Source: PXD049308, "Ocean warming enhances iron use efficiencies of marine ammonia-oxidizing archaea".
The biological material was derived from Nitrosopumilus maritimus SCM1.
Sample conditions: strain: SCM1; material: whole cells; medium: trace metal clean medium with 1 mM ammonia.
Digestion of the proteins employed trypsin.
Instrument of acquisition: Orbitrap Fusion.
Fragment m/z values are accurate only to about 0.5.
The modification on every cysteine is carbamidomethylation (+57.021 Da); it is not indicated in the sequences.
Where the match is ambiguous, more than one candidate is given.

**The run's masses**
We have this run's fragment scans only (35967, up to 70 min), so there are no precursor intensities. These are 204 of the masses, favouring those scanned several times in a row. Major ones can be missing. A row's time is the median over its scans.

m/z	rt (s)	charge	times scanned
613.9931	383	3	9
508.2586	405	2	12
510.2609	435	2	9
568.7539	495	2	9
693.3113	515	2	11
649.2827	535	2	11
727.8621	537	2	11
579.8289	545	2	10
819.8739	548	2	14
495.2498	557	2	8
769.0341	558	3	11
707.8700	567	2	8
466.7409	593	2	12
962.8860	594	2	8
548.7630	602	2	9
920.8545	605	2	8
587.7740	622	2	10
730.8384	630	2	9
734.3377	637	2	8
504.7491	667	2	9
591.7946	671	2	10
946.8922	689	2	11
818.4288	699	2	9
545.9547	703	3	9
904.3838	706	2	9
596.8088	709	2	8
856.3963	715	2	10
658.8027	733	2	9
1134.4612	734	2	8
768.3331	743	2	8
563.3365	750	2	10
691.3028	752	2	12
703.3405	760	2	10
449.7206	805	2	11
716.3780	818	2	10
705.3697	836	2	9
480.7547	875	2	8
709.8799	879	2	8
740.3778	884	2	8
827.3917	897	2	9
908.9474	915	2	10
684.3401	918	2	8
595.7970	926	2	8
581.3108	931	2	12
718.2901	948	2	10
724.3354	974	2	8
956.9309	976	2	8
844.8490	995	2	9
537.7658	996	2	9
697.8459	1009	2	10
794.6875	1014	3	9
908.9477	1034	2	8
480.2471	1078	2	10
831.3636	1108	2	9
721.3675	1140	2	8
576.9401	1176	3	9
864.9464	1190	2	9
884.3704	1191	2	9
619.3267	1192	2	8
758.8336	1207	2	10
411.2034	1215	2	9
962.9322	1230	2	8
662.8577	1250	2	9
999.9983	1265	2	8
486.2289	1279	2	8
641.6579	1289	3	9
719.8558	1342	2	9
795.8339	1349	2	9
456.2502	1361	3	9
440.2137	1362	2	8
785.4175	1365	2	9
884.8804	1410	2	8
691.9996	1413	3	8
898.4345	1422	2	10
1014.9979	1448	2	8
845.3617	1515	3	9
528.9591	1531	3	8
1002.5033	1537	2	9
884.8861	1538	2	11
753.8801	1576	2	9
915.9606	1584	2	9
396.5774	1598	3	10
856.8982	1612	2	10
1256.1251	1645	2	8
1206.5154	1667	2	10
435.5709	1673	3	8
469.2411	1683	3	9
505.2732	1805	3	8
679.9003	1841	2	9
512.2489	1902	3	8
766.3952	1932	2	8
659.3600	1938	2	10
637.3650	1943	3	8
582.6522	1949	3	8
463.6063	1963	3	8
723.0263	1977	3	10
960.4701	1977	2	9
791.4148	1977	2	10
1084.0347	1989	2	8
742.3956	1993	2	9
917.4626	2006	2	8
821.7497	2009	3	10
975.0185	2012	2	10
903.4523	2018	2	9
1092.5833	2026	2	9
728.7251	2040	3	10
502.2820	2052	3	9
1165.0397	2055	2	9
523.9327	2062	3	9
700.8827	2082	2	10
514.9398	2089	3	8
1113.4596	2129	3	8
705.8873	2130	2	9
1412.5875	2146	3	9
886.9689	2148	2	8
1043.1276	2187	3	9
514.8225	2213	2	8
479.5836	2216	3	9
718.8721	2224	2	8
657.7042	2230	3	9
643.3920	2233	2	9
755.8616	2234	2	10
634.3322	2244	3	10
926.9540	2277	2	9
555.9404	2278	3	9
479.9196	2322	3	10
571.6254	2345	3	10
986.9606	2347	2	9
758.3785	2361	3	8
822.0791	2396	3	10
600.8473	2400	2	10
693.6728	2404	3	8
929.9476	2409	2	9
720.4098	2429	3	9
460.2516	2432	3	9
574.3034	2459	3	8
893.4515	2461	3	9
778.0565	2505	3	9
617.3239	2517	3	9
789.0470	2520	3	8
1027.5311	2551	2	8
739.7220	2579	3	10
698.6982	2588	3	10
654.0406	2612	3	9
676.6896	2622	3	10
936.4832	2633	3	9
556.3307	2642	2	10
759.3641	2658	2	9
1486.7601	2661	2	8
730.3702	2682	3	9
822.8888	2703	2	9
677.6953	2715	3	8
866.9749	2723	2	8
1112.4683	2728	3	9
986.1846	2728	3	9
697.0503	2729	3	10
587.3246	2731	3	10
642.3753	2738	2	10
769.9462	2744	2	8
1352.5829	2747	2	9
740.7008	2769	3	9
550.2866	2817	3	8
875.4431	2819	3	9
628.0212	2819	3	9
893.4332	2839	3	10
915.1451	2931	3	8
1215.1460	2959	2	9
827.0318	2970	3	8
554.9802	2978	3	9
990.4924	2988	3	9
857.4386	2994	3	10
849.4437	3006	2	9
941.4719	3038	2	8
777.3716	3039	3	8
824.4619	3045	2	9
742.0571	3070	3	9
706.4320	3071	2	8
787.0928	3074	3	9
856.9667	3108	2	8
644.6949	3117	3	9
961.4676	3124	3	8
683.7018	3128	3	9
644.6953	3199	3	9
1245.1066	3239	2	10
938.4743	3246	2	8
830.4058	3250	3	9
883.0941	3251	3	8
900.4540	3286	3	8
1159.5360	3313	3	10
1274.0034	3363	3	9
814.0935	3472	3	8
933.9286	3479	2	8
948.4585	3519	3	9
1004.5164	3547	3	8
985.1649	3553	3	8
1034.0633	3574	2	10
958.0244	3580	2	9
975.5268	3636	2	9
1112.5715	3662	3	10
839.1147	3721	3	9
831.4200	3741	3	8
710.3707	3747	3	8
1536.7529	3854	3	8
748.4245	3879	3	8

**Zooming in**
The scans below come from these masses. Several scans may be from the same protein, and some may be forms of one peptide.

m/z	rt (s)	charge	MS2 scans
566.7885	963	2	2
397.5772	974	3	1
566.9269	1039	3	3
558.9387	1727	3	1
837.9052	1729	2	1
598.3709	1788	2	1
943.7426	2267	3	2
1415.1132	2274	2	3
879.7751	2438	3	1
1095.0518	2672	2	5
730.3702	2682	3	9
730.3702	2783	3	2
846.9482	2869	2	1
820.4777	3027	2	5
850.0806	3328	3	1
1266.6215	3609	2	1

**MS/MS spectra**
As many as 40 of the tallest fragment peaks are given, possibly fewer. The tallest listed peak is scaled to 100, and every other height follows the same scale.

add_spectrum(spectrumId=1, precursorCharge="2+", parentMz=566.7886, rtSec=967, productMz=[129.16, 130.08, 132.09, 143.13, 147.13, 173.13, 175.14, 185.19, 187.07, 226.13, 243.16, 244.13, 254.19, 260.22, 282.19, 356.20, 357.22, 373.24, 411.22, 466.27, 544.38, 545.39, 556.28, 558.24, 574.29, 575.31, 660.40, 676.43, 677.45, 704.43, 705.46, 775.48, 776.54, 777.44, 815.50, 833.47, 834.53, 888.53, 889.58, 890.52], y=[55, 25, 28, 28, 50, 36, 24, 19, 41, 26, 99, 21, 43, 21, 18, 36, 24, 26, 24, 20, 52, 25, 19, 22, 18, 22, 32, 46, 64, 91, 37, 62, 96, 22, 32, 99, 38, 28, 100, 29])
Rank 1: EGIECGNIIK
Conf.: 0.99
From: UDP-N-acetylglucosamine 2-epimerase domain-containing protein (Nmar_0147, A9A1S6)
Peak assignments: 129.16 is y1-H2O | 147.13 is y1 | 187.07 is b2 | 260.22 is y2 | 282.19 is b3-H2O | 373.24 is y3 | 411.22 is b4-H2O | 544.38 is y5 | 545.39 is y5 isotope | 704.43 is y6 | 705.46 is y6 isotope | 833.47 is y7 | 834.53 is y7 isotope

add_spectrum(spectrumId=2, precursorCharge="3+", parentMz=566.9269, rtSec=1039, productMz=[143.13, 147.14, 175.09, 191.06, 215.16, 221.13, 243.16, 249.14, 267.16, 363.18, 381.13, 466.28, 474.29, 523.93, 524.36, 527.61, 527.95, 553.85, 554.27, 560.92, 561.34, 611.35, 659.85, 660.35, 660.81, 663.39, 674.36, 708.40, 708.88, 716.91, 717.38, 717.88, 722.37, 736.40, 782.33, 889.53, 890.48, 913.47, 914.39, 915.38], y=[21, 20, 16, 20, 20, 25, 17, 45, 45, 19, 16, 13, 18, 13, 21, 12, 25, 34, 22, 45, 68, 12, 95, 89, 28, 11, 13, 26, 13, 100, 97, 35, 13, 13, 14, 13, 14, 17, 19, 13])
Rank 1: EHNPDFERPESWR
Conf.: 0.99
From: Large ribosomal subunit protein eL32 (Nmar_0391, A9A588)
Peak assignments: 175.09 is y1 | 191.06 is b3++ | 249.14 is b2-H2O | 267.16 is b2 | 363.18 is b3-H2O | 381.13 is b3 | 553.85 is y8++ | 560.92 is parent-H2O+++ | 611.35 is y9++ | 659.85 is y10++ | 674.36 is y5 | 716.91 is y11++ | 722.37 is b6-H2O

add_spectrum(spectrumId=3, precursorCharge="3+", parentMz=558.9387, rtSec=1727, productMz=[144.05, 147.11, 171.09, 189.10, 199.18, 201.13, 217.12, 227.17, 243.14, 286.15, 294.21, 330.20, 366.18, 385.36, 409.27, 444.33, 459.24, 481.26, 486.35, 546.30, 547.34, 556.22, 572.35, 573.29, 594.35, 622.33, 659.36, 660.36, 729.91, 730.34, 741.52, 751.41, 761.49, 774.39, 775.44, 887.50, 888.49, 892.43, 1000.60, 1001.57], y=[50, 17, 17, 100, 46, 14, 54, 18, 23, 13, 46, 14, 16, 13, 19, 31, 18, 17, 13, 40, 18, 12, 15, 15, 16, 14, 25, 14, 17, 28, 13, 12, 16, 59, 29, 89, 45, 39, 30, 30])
Rank 1: DTSENQILDIHDFK
Conf.: 0.99
From: UDP-N-acetylglucosamine 2-epimerase domain-containing protein (Nmar_0147, A9A1S6)
Peak assignments: 147.11 is y1 | 189.10 is a2 | 199.18 is b2-H2O | 217.12 is b2 | 286.15 is b3-H2O | 294.21 is y2 | 330.20 is y5++ | 409.27 is y3 | 444.33 is y7++ | 546.30 is y4 | 547.34 is y4 isotope | 659.36 is y5 | 660.36 is y5 isotope | 730.34 is y12++ | 774.39 is y6 | 775.44 is y6 isotope | 887.50 is y7 | 888.49 is y7 isotope | 1000.60 is y8

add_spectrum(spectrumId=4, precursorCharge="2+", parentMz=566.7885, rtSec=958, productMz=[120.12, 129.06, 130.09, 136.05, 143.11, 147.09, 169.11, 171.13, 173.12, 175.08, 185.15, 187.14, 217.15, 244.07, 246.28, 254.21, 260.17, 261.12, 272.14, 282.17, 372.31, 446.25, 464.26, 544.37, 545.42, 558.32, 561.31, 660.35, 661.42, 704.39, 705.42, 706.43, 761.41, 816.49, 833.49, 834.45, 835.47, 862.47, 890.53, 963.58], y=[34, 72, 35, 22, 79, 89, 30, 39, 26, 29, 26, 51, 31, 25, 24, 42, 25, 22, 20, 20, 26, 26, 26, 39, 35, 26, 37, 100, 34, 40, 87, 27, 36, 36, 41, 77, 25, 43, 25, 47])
Same precursor as scan 1 and at about the same time. Recurring here: that scan's b2, y1, y2, y5, y6 and y7.
Rank 1: EGIECGNIIK
Conf.: 0.99
From: UDP-N-acetylglucosamine 2-epimerase domain-containing protein (Nmar_0147, A9A1S6)
Peak assignments: 129.06 is y1-H2O | 147.09 is y1 | 169.11 is b2-H2O | 187.14 is b2 | 260.17 is y2 | 272.14 is a3 | 282.17 is b3-H2O | 544.37 is y5 | 704.39 is y6 | 833.49 is y7

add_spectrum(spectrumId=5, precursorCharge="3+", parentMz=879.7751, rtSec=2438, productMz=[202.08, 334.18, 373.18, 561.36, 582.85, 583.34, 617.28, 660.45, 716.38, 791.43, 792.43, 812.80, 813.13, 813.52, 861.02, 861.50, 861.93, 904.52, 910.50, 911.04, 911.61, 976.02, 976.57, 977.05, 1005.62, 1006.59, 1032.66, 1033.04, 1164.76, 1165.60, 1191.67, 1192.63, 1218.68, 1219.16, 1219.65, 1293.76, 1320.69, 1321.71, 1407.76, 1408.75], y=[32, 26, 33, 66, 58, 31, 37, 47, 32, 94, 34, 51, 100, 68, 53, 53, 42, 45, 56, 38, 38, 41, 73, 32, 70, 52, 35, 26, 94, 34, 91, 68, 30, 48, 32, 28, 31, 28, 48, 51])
Rank 1: SNPDCIMVGQELEPIQHSLSLAAK
Conf.: 0.90
From: UDP-N-acetylglucosamine 2-epimerase domain-containing protein (Nmar_0147, A9A1S6)
Peak assignments: 202.08 is b2 | 582.85 is y11++ | 813.13 is y22+++ | 861.02 is y16++ | 910.50 is y17++ | 976.02 is y18++ | 1032.66 is y19++ | 1164.76 is y11 | 1165.60 is y11 isotope | 1218.68 is y22++ | 1293.76 is y12

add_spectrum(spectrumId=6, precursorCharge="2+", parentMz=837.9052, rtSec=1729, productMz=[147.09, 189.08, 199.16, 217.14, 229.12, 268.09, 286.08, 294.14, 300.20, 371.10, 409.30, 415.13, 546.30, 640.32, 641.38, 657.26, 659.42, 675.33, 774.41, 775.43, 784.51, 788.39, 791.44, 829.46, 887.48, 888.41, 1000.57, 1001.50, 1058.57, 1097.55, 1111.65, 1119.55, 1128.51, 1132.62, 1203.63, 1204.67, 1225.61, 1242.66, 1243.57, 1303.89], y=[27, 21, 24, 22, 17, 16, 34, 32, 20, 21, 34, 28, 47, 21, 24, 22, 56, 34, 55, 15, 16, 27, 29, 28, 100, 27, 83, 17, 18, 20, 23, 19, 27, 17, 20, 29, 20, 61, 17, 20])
Same neutral mass as scan 3, in a different charge state and at about the same time. Recurring here: that scan's y1, y2, y3, y4, y5, y6, y7 and y8.
Rank 1: DTSENQILDIHDFK
Conf.: 0.99
From: UDP-N-acetylglucosamine 2-epimerase domain-containing protein (Nmar_0147, A9A1S6)
Peak assignments: 147.09 is y1 | 189.08 is a2 | 199.16 is b2-H2O | 217.14 is b2 | 286.08 is b3-H2O | 294.14 is y2 | 409.30 is y3 | 415.13 is b4-H2O | 546.30 is y4 | 641.38 is y5-H2O | 657.26 is b6-H2O | 659.42 is y5 | 675.33 is b6 | 774.41 is y6 | 775.43 is y6 isotope | 788.39 is b7 | 887.48 is y7 | 888.41 is y7 isotope | 1000.57 is y8 | 1001.50 is y8 isotope | 1111.65 is y9-NH3 or b10-H2O | 1128.51 is y9 | 1225.61 is y10-NH3 | 1242.66 is y10 | 1243.57 is y10 isotope

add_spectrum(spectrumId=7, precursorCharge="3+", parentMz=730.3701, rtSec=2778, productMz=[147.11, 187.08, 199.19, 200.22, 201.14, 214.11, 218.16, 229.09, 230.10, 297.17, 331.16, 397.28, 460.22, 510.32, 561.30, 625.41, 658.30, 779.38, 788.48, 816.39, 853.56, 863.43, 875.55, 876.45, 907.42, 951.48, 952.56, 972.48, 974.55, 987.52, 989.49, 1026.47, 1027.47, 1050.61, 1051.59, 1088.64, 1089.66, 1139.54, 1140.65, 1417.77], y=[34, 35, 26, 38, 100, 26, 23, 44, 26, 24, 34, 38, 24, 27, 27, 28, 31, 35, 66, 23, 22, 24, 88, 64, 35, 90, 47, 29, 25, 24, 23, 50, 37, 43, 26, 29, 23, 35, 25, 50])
Rank 1: GLHPSGFTDNLVYNLDDLAK
Conf.: 0.90
Next best: ADGSQAQITDLNVSYDIHLK with an M+1 precursor (0.05)
From: Large ribosomal subunit protein eL32 (Nmar_0391, A9A588)
Peak assignments for the first candidate: 147.11 is y1 | 200.22 is y2-H2O | 201.14 is y2-NH3 | 218.16 is y2 | 331.16 is y3 | 561.30 is y5 | 779.38 is b8-H2O | 788.48 is y7 | 863.43 is b16-H2O++ | 951.48 is y8 | 952.56 is y8 isotope | 1026.47 is b10 | 1027.47 is b10 isotope | 1050.61 is y9 | 1051.59 is y9 isotope | 1139.54 is b11 | 1140.65 is b11 isotope

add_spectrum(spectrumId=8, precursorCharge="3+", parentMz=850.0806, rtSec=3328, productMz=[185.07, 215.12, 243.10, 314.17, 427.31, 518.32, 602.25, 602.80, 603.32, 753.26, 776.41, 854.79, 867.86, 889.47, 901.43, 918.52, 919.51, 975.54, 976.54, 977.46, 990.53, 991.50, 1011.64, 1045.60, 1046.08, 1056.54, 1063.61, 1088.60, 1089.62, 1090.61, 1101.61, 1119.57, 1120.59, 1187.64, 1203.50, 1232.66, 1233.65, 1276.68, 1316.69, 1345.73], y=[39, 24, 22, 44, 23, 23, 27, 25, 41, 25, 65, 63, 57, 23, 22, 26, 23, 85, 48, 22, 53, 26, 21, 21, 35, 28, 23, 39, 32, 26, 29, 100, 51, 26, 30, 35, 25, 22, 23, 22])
Rank 1: IAELEEENQM[Oxidation]LLETIEELEEK
Conf.: 0.99
From: Uncharacterized protein (Nmar_0377, A9A574)
Peak assignments: 185.07 is b2 | 314.17 is b3 | 427.31 is b4 | 518.32 is y4 | 602.25 is b10++ | 776.41 is y6 | 867.86 is y14++ | 889.47 is y7 | 990.53 is y8 | 991.50 is y8 isotope | 1056.54 is b9 | 1063.61 is b18-H2O++ | 1101.61 is y9-H2O | 1119.57 is y9 | 1120.59 is y9 isotope | 1203.50 is b10 | 1232.66 is y10 | 1233.65 is y10 isotope | 1316.69 is b11 | 1345.73 is y11

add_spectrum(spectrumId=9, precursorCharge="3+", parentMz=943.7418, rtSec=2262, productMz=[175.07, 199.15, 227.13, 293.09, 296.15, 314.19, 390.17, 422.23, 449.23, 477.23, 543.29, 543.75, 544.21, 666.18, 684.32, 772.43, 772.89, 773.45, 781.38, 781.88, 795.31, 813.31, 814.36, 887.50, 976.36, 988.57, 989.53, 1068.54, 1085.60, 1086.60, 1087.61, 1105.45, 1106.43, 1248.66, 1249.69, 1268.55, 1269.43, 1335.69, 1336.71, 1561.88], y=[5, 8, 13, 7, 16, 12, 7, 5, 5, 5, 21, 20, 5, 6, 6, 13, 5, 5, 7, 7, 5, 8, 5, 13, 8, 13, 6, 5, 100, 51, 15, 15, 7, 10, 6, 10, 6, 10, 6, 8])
Rank 1: EYDFEEYEYPESYPTDNEQILR
Conf.: 0.99
From: Uncharacterized protein (Nmar_0377, A9A574)
Peak assignments: 175.07 is y1 | 293.09 is b2 | 390.17 is b3-H2O | 543.29 is y9++ | 666.18 is b5-H2O | 684.32 is b5 | 772.43 is y6 | 781.38 is y13++ | 795.31 is b6-H2O | 813.31 is b6 | 814.36 is b6 isotope | 887.50 is y7 | 976.36 is b7 | 988.57 is y8 | 989.53 is y8 isotope | 1068.54 is y9-NH3 | 1085.60 is y9 | 1105.45 is b8 | 1106.43 is b8 isotope | 1248.66 is y10 | 1249.69 is y10 isotope | 1268.55 is b9 | 1269.43 is b9 isotope | 1335.69 is y11 | 1336.71 is y11 isotope | 1561.88 is y13

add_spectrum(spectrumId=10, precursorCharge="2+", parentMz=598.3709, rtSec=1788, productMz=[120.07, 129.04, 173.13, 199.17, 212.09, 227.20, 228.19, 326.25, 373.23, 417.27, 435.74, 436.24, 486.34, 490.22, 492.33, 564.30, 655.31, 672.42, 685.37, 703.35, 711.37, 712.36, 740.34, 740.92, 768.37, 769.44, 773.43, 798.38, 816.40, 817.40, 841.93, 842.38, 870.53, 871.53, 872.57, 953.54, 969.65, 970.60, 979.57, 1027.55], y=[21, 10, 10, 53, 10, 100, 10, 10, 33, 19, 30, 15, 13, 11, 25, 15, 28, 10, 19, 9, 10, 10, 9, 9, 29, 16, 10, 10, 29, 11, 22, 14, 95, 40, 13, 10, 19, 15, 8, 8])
Rank 1: ILVPTSVLPEK
Conf.: 0.99
From: UDP-N-acetylglucosamine 2-epimerase domain-containing protein (Nmar_0147, A9A1S6)
Peak assignments: 129.04 is y1-H2O | 199.17 is a2 | 227.20 is b2 | 326.25 is b3 | 373.23 is y3 | 435.74 is y8++ | 486.34 is y4 | 672.42 is y6 | 773.43 is y7 | 870.53 is y8 | 871.53 is y8 isotope | 969.65 is y9

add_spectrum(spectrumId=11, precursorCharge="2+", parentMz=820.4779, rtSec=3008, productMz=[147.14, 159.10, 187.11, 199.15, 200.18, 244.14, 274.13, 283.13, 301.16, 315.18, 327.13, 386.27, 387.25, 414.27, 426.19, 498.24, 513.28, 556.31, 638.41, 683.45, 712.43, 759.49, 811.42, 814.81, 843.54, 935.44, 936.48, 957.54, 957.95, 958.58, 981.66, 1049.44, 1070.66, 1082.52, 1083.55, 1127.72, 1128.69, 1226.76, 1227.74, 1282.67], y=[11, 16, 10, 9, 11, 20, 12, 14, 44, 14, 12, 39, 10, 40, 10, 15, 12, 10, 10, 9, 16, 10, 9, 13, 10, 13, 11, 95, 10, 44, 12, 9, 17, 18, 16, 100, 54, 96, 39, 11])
Rank 1: VSNIVGLPTWLVDVK
Conf.: 0.99
From: Conserved hypothetical secreted protein (Nmar_0713, A9A4C0)
Peak assignments: 147.14 is y1 | 187.11 is b2 | 283.13 is b3-H2O | 301.16 is b3 | 386.27 is a4 | 414.27 is b4 | 513.28 is b5 | 556.31 is y5-NH3 | 683.45 is b7 | 759.49 is y6 | 811.42 is parent-H2O++ | 843.54 is y7-NH3 | 957.54 is y8 | 1070.66 is y9 | 1127.72 is y10 | 1128.69 is y10 isotope | 1226.76 is y11 | 1227.74 is y11 isotope

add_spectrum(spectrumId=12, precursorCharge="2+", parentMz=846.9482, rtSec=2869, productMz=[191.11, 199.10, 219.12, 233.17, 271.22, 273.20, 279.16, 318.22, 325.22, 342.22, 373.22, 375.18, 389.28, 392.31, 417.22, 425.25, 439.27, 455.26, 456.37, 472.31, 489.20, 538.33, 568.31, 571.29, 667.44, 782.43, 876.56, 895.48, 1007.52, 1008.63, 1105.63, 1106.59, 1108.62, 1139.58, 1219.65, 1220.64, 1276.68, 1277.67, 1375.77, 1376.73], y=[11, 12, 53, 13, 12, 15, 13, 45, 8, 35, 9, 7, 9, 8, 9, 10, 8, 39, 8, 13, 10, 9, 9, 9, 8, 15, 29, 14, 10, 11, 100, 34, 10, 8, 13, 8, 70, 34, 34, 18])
Rank 1: FAVVGNPILDELYDK
Conf.: 0.99
From: UDP-N-acetylglucosamine 2-epimerase domain-containing protein (Nmar_0147, A9A1S6)
Peak assignments: 191.11 is a2 | 219.12 is b2 | 318.22 is b3 | 389.28 is a4 | 417.22 is b4 | 425.25 is y3 | 439.27 is y7-H2O++ | 538.33 is y4 | 571.29 is b6-NH3 | 667.44 is y5 or b7-H2O | 782.43 is y6 | 895.48 is y7 | 1008.63 is y8 or b10-H2O | 1105.63 is y9 | 1106.59 is y9 isotope | 1219.65 is y10 | 1220.64 is y10 isotope | 1276.68 is y11 | 1277.67 is y11 isotope | 1375.77 is y12 | 1376.73 is y12 isotope

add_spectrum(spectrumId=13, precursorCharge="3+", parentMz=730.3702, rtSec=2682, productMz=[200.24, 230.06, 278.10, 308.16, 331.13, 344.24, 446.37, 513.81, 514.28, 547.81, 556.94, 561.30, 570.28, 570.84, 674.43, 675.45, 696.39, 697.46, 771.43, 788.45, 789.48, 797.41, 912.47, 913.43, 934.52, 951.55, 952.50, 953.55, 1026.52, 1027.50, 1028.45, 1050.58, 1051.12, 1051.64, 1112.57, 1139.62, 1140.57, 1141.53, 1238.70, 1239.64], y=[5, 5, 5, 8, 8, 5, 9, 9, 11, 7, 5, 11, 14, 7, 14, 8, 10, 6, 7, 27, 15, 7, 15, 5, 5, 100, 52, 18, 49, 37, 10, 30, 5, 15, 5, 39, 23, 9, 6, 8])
The same precursor as scan 7, but 2 min earlier. The peaks in common include scan 7's b10, b11, y3, y5, y7, y8 and y9.
Rank 1: GLHPSGFTDNLVYNLDDLAK
Conf.: 0.99
From: Large ribosomal subunit protein eL32 (Nmar_0391, A9A588)
Peak assignments: 200.24 is y2-H2O | 308.16 is b3 | 331.13 is y3 | 446.37 is y4 | 513.81 is b10++ | 561.30 is y5 | 570.28 is b11++ | 674.43 is y6 | 675.45 is y6 isotope | 696.39 is b7 | 697.46 is b7 isotope | 771.43 is y7-NH3 | 788.45 is y7 | 789.48 is y7 isotope | 797.41 is b8 | 912.47 is b9 | 913.43 is b9 isotope | 934.52 is y8-NH3 | 951.55 is y8 | 952.50 is y8 isotope | 1026.52 is b10 | 1027.50 is b10 isotope | 1050.58 is y9 | 1139.62 is b11 | 1140.57 is b11 isotope | 1238.70 is b12

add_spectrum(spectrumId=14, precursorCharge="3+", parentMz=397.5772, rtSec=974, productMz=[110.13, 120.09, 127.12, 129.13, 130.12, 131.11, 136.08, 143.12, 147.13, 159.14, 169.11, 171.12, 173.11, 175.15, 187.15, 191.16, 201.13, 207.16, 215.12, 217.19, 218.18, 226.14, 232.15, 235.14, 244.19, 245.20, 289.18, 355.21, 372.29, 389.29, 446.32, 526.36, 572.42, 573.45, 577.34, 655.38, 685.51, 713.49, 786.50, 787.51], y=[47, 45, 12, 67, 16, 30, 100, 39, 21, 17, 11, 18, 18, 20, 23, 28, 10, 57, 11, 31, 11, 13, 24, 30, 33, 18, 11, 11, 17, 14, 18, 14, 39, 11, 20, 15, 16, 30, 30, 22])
Rank 1: AYVATISIKPK
Conf.: 0.99
From: Conserved hypothetical secreted protein (Nmar_0713, A9A4C0)
Peak assignments: 129.13 is y1-H2O | 136.08 is imm(Y) | 147.13 is y1 | 207.16 is a2 | 226.14 is y2-H2O | 235.14 is b2 | 244.19 is y2 | 372.29 is y3 | 572.42 is y5 | 573.45 is y5 isotope | 685.51 is y6 | 786.50 is y7

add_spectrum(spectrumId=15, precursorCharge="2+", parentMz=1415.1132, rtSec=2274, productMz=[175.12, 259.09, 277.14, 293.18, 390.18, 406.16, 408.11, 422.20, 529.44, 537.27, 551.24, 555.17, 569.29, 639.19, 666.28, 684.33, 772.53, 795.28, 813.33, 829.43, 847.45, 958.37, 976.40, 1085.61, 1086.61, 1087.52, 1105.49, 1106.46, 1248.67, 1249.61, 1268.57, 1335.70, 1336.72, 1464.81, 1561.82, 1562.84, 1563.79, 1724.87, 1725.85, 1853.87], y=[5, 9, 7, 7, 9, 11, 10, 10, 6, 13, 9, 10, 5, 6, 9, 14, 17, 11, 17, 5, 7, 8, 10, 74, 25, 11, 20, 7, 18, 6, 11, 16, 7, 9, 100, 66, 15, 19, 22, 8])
The same neutral mass as scan 9, at another charge and at about the same time. Recurring here: scan 9's b8, b9, y1, y6, y9, y10, y11 and y13.
Rank 1: EYDFEEYEYPESYPTDNEQILR
Conf.: 0.99
From: Uncharacterized protein (Nmar_0377, A9A574)
Peak assignments: 175.12 is y1 | 293.18 is b2 | 390.18 is b3-H2O | 408.11 is b3 | 529.44 is y4 | 537.27 is b4-H2O | 555.17 is b4 | 666.28 is b5-H2O | 684.33 is b5 | 772.53 is y6 | 795.28 is b6-H2O | 813.33 is b6 | 958.37 is b7-H2O | 976.40 is b7 | 1085.61 is y9 | 1086.61 is y9 isotope | 1105.49 is b8 | 1106.46 is b8 isotope | 1248.67 is y10 | 1249.61 is y10 isotope | 1268.57 is b9 | 1335.70 is y11 | 1336.72 is y11 isotope | 1464.81 is y12 | 1561.82 is y13 | 1562.84 is y13 isotope | 1724.87 is y14 | 1725.85 is y14 isotope | 1853.87 is y15

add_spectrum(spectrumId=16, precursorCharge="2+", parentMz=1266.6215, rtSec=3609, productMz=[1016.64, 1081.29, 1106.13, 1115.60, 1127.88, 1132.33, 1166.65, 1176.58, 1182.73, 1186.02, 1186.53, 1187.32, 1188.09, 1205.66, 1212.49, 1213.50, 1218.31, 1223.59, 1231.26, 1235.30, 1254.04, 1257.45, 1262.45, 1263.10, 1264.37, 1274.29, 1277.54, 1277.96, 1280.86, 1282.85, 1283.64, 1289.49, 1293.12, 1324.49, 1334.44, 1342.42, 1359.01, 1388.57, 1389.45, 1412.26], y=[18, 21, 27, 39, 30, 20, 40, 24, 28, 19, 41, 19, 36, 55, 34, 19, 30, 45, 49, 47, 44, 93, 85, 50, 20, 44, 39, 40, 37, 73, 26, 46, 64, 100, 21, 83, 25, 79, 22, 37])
Rank 1: IAELEEENQMLLETIEELEEK
Conf.: 0.60
From: Uncharacterized protein (Nmar_0377, A9A574), if the peptide is right
Peak assignments: 1257.45 is parent-H2O++

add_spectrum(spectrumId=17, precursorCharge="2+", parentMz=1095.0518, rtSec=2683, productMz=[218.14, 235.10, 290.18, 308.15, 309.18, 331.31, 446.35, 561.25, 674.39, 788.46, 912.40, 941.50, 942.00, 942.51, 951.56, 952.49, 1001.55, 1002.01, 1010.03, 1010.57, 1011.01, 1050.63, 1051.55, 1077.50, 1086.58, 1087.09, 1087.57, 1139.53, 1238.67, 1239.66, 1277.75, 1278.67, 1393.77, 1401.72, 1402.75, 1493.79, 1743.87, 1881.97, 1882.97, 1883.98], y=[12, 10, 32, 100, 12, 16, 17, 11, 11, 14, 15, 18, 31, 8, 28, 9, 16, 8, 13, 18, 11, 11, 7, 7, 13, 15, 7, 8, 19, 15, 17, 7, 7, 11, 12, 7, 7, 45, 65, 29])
The same neutral mass as scan 13, in a different charge state and at about the same time. The peaks in common include that scan's b12, y3, y4, y5, y6, y7, y8 and y9.
Rank 1: GLHPSGFTDNLVYNLDDLAK
Conf.: 0.99
From: Large ribosomal subunit protein eL32 (Nmar_0391, A9A588)
Peak assignments: 218.14 is y2 | 290.18 is b3-H2O | 308.15 is b3 | 331.31 is y3 | 446.35 is y4 | 561.25 is y5 | 674.39 is y6 | 788.46 is y7 | 912.40 is b9 | 941.50 is y17++ | 951.56 is y8 | 952.49 is y8 isotope | 1010.03 is y18++ | 1050.63 is y9 | 1051.55 is y9 isotope | 1139.53 is b11 | 1238.67 is b12 | 1239.66 is b12 isotope | 1277.75 is y11 | 1278.67 is y11 isotope | 1401.72 is b13 | 1402.75 is b13 isotope | 1493.79 is y13 | 1743.87 is b16 | 1881.97 is y17 | 1882.97 is y17 isotope

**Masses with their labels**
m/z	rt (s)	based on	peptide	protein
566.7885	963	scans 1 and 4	EGIECGNIIK	UDP-N-acetylglucosamine 2-epimerase domain-containing protein (A9A1S6)
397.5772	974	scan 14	AYVATISIKPK	Conserved hypothetical secreted protein (A9A4C0)
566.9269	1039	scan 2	EHNPDFERPESWR	Large ribosomal subunit protein eL32 (A9A588)
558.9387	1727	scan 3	DTSENQILDIHDFK	UDP-N-acetylglucosamine 2-epimerase domain-containing protein (A9A1S6)
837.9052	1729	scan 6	DTSENQILDIHDFK	UDP-N-acetylglucosamine 2-epimerase domain-containing protein (A9A1S6)
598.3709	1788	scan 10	ILVPTSVLPEK	UDP-N-acetylglucosamine 2-epimerase domain-containing protein (A9A1S6)
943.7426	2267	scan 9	EYDFEEYEYPESYPTDNEQILR	Uncharacterized protein (A9A574)
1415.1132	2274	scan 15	EYDFEEYEYPESYPTDNEQILR	Uncharacterized protein (A9A574)
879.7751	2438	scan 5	SNPDCIMVGQELEPIQHSLSLAAK	UDP-N-acetylglucosamine 2-epimerase domain-containing protein (A9A1S6)
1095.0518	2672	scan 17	GLHPSGFTDNLVYNLDDLAK	Large ribosomal subunit protein eL32 (A9A588)
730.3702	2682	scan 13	GLHPSGFTDNLVYNLDDLAK	Large ribosomal subunit protein eL32 (A9A588)
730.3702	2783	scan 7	GLHPSGFTDNLVYNLDDLAK	Large ribosomal subunit protein eL32 (A9A588)
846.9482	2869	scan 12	FAVVGNPILDELYDK	UDP-N-acetylglucosamine 2-epimerase domain-containing protein (A9A1S6)
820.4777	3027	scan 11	VSNIVGLPTWLVDVK	Conserved hypothetical secreted protein (A9A4C0)
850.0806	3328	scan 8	IAELEEENQM[Oxidation]LLETIEELEEK	Uncharacterized protein (A9A574)
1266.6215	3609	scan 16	IAELEEENQMLLETIEELEEK (uncertain)	Uncharacterized protein (A9A574), if the peptide is right

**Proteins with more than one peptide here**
- Scans 1, 3, 4, 5, 6, 10 and 12: 5 peptides of UDP-N-acetylglucosamine 2-epimerase domain-containing protein (Nmar_0147, A9A1S6). These scans cover residues 3-13, 50-63, 72-95, 219-233 and 364-373 of its 431 residues.
- Scans 2, 7, 13 and 17: 2 peptides of Large ribosomal subunit protein eL32 (Nmar_0391, A9A588). These scans cover residues 16-28 and 70-89 of its 134 residues.
- Scans 8, 9 and 15: 2 peptides of Uncharacterized protein (Nmar_0377, A9A574). These scans cover residues 227-248 and 253-273 of its 295 residues. Scan 16 may belong here too.
- Scans 11 and 14: 2 peptides of Conserved hypothetical secreted protein (Nmar_0713, A9A4C0). These scans cover residues 31-45 and 96-106 of its 153 residues.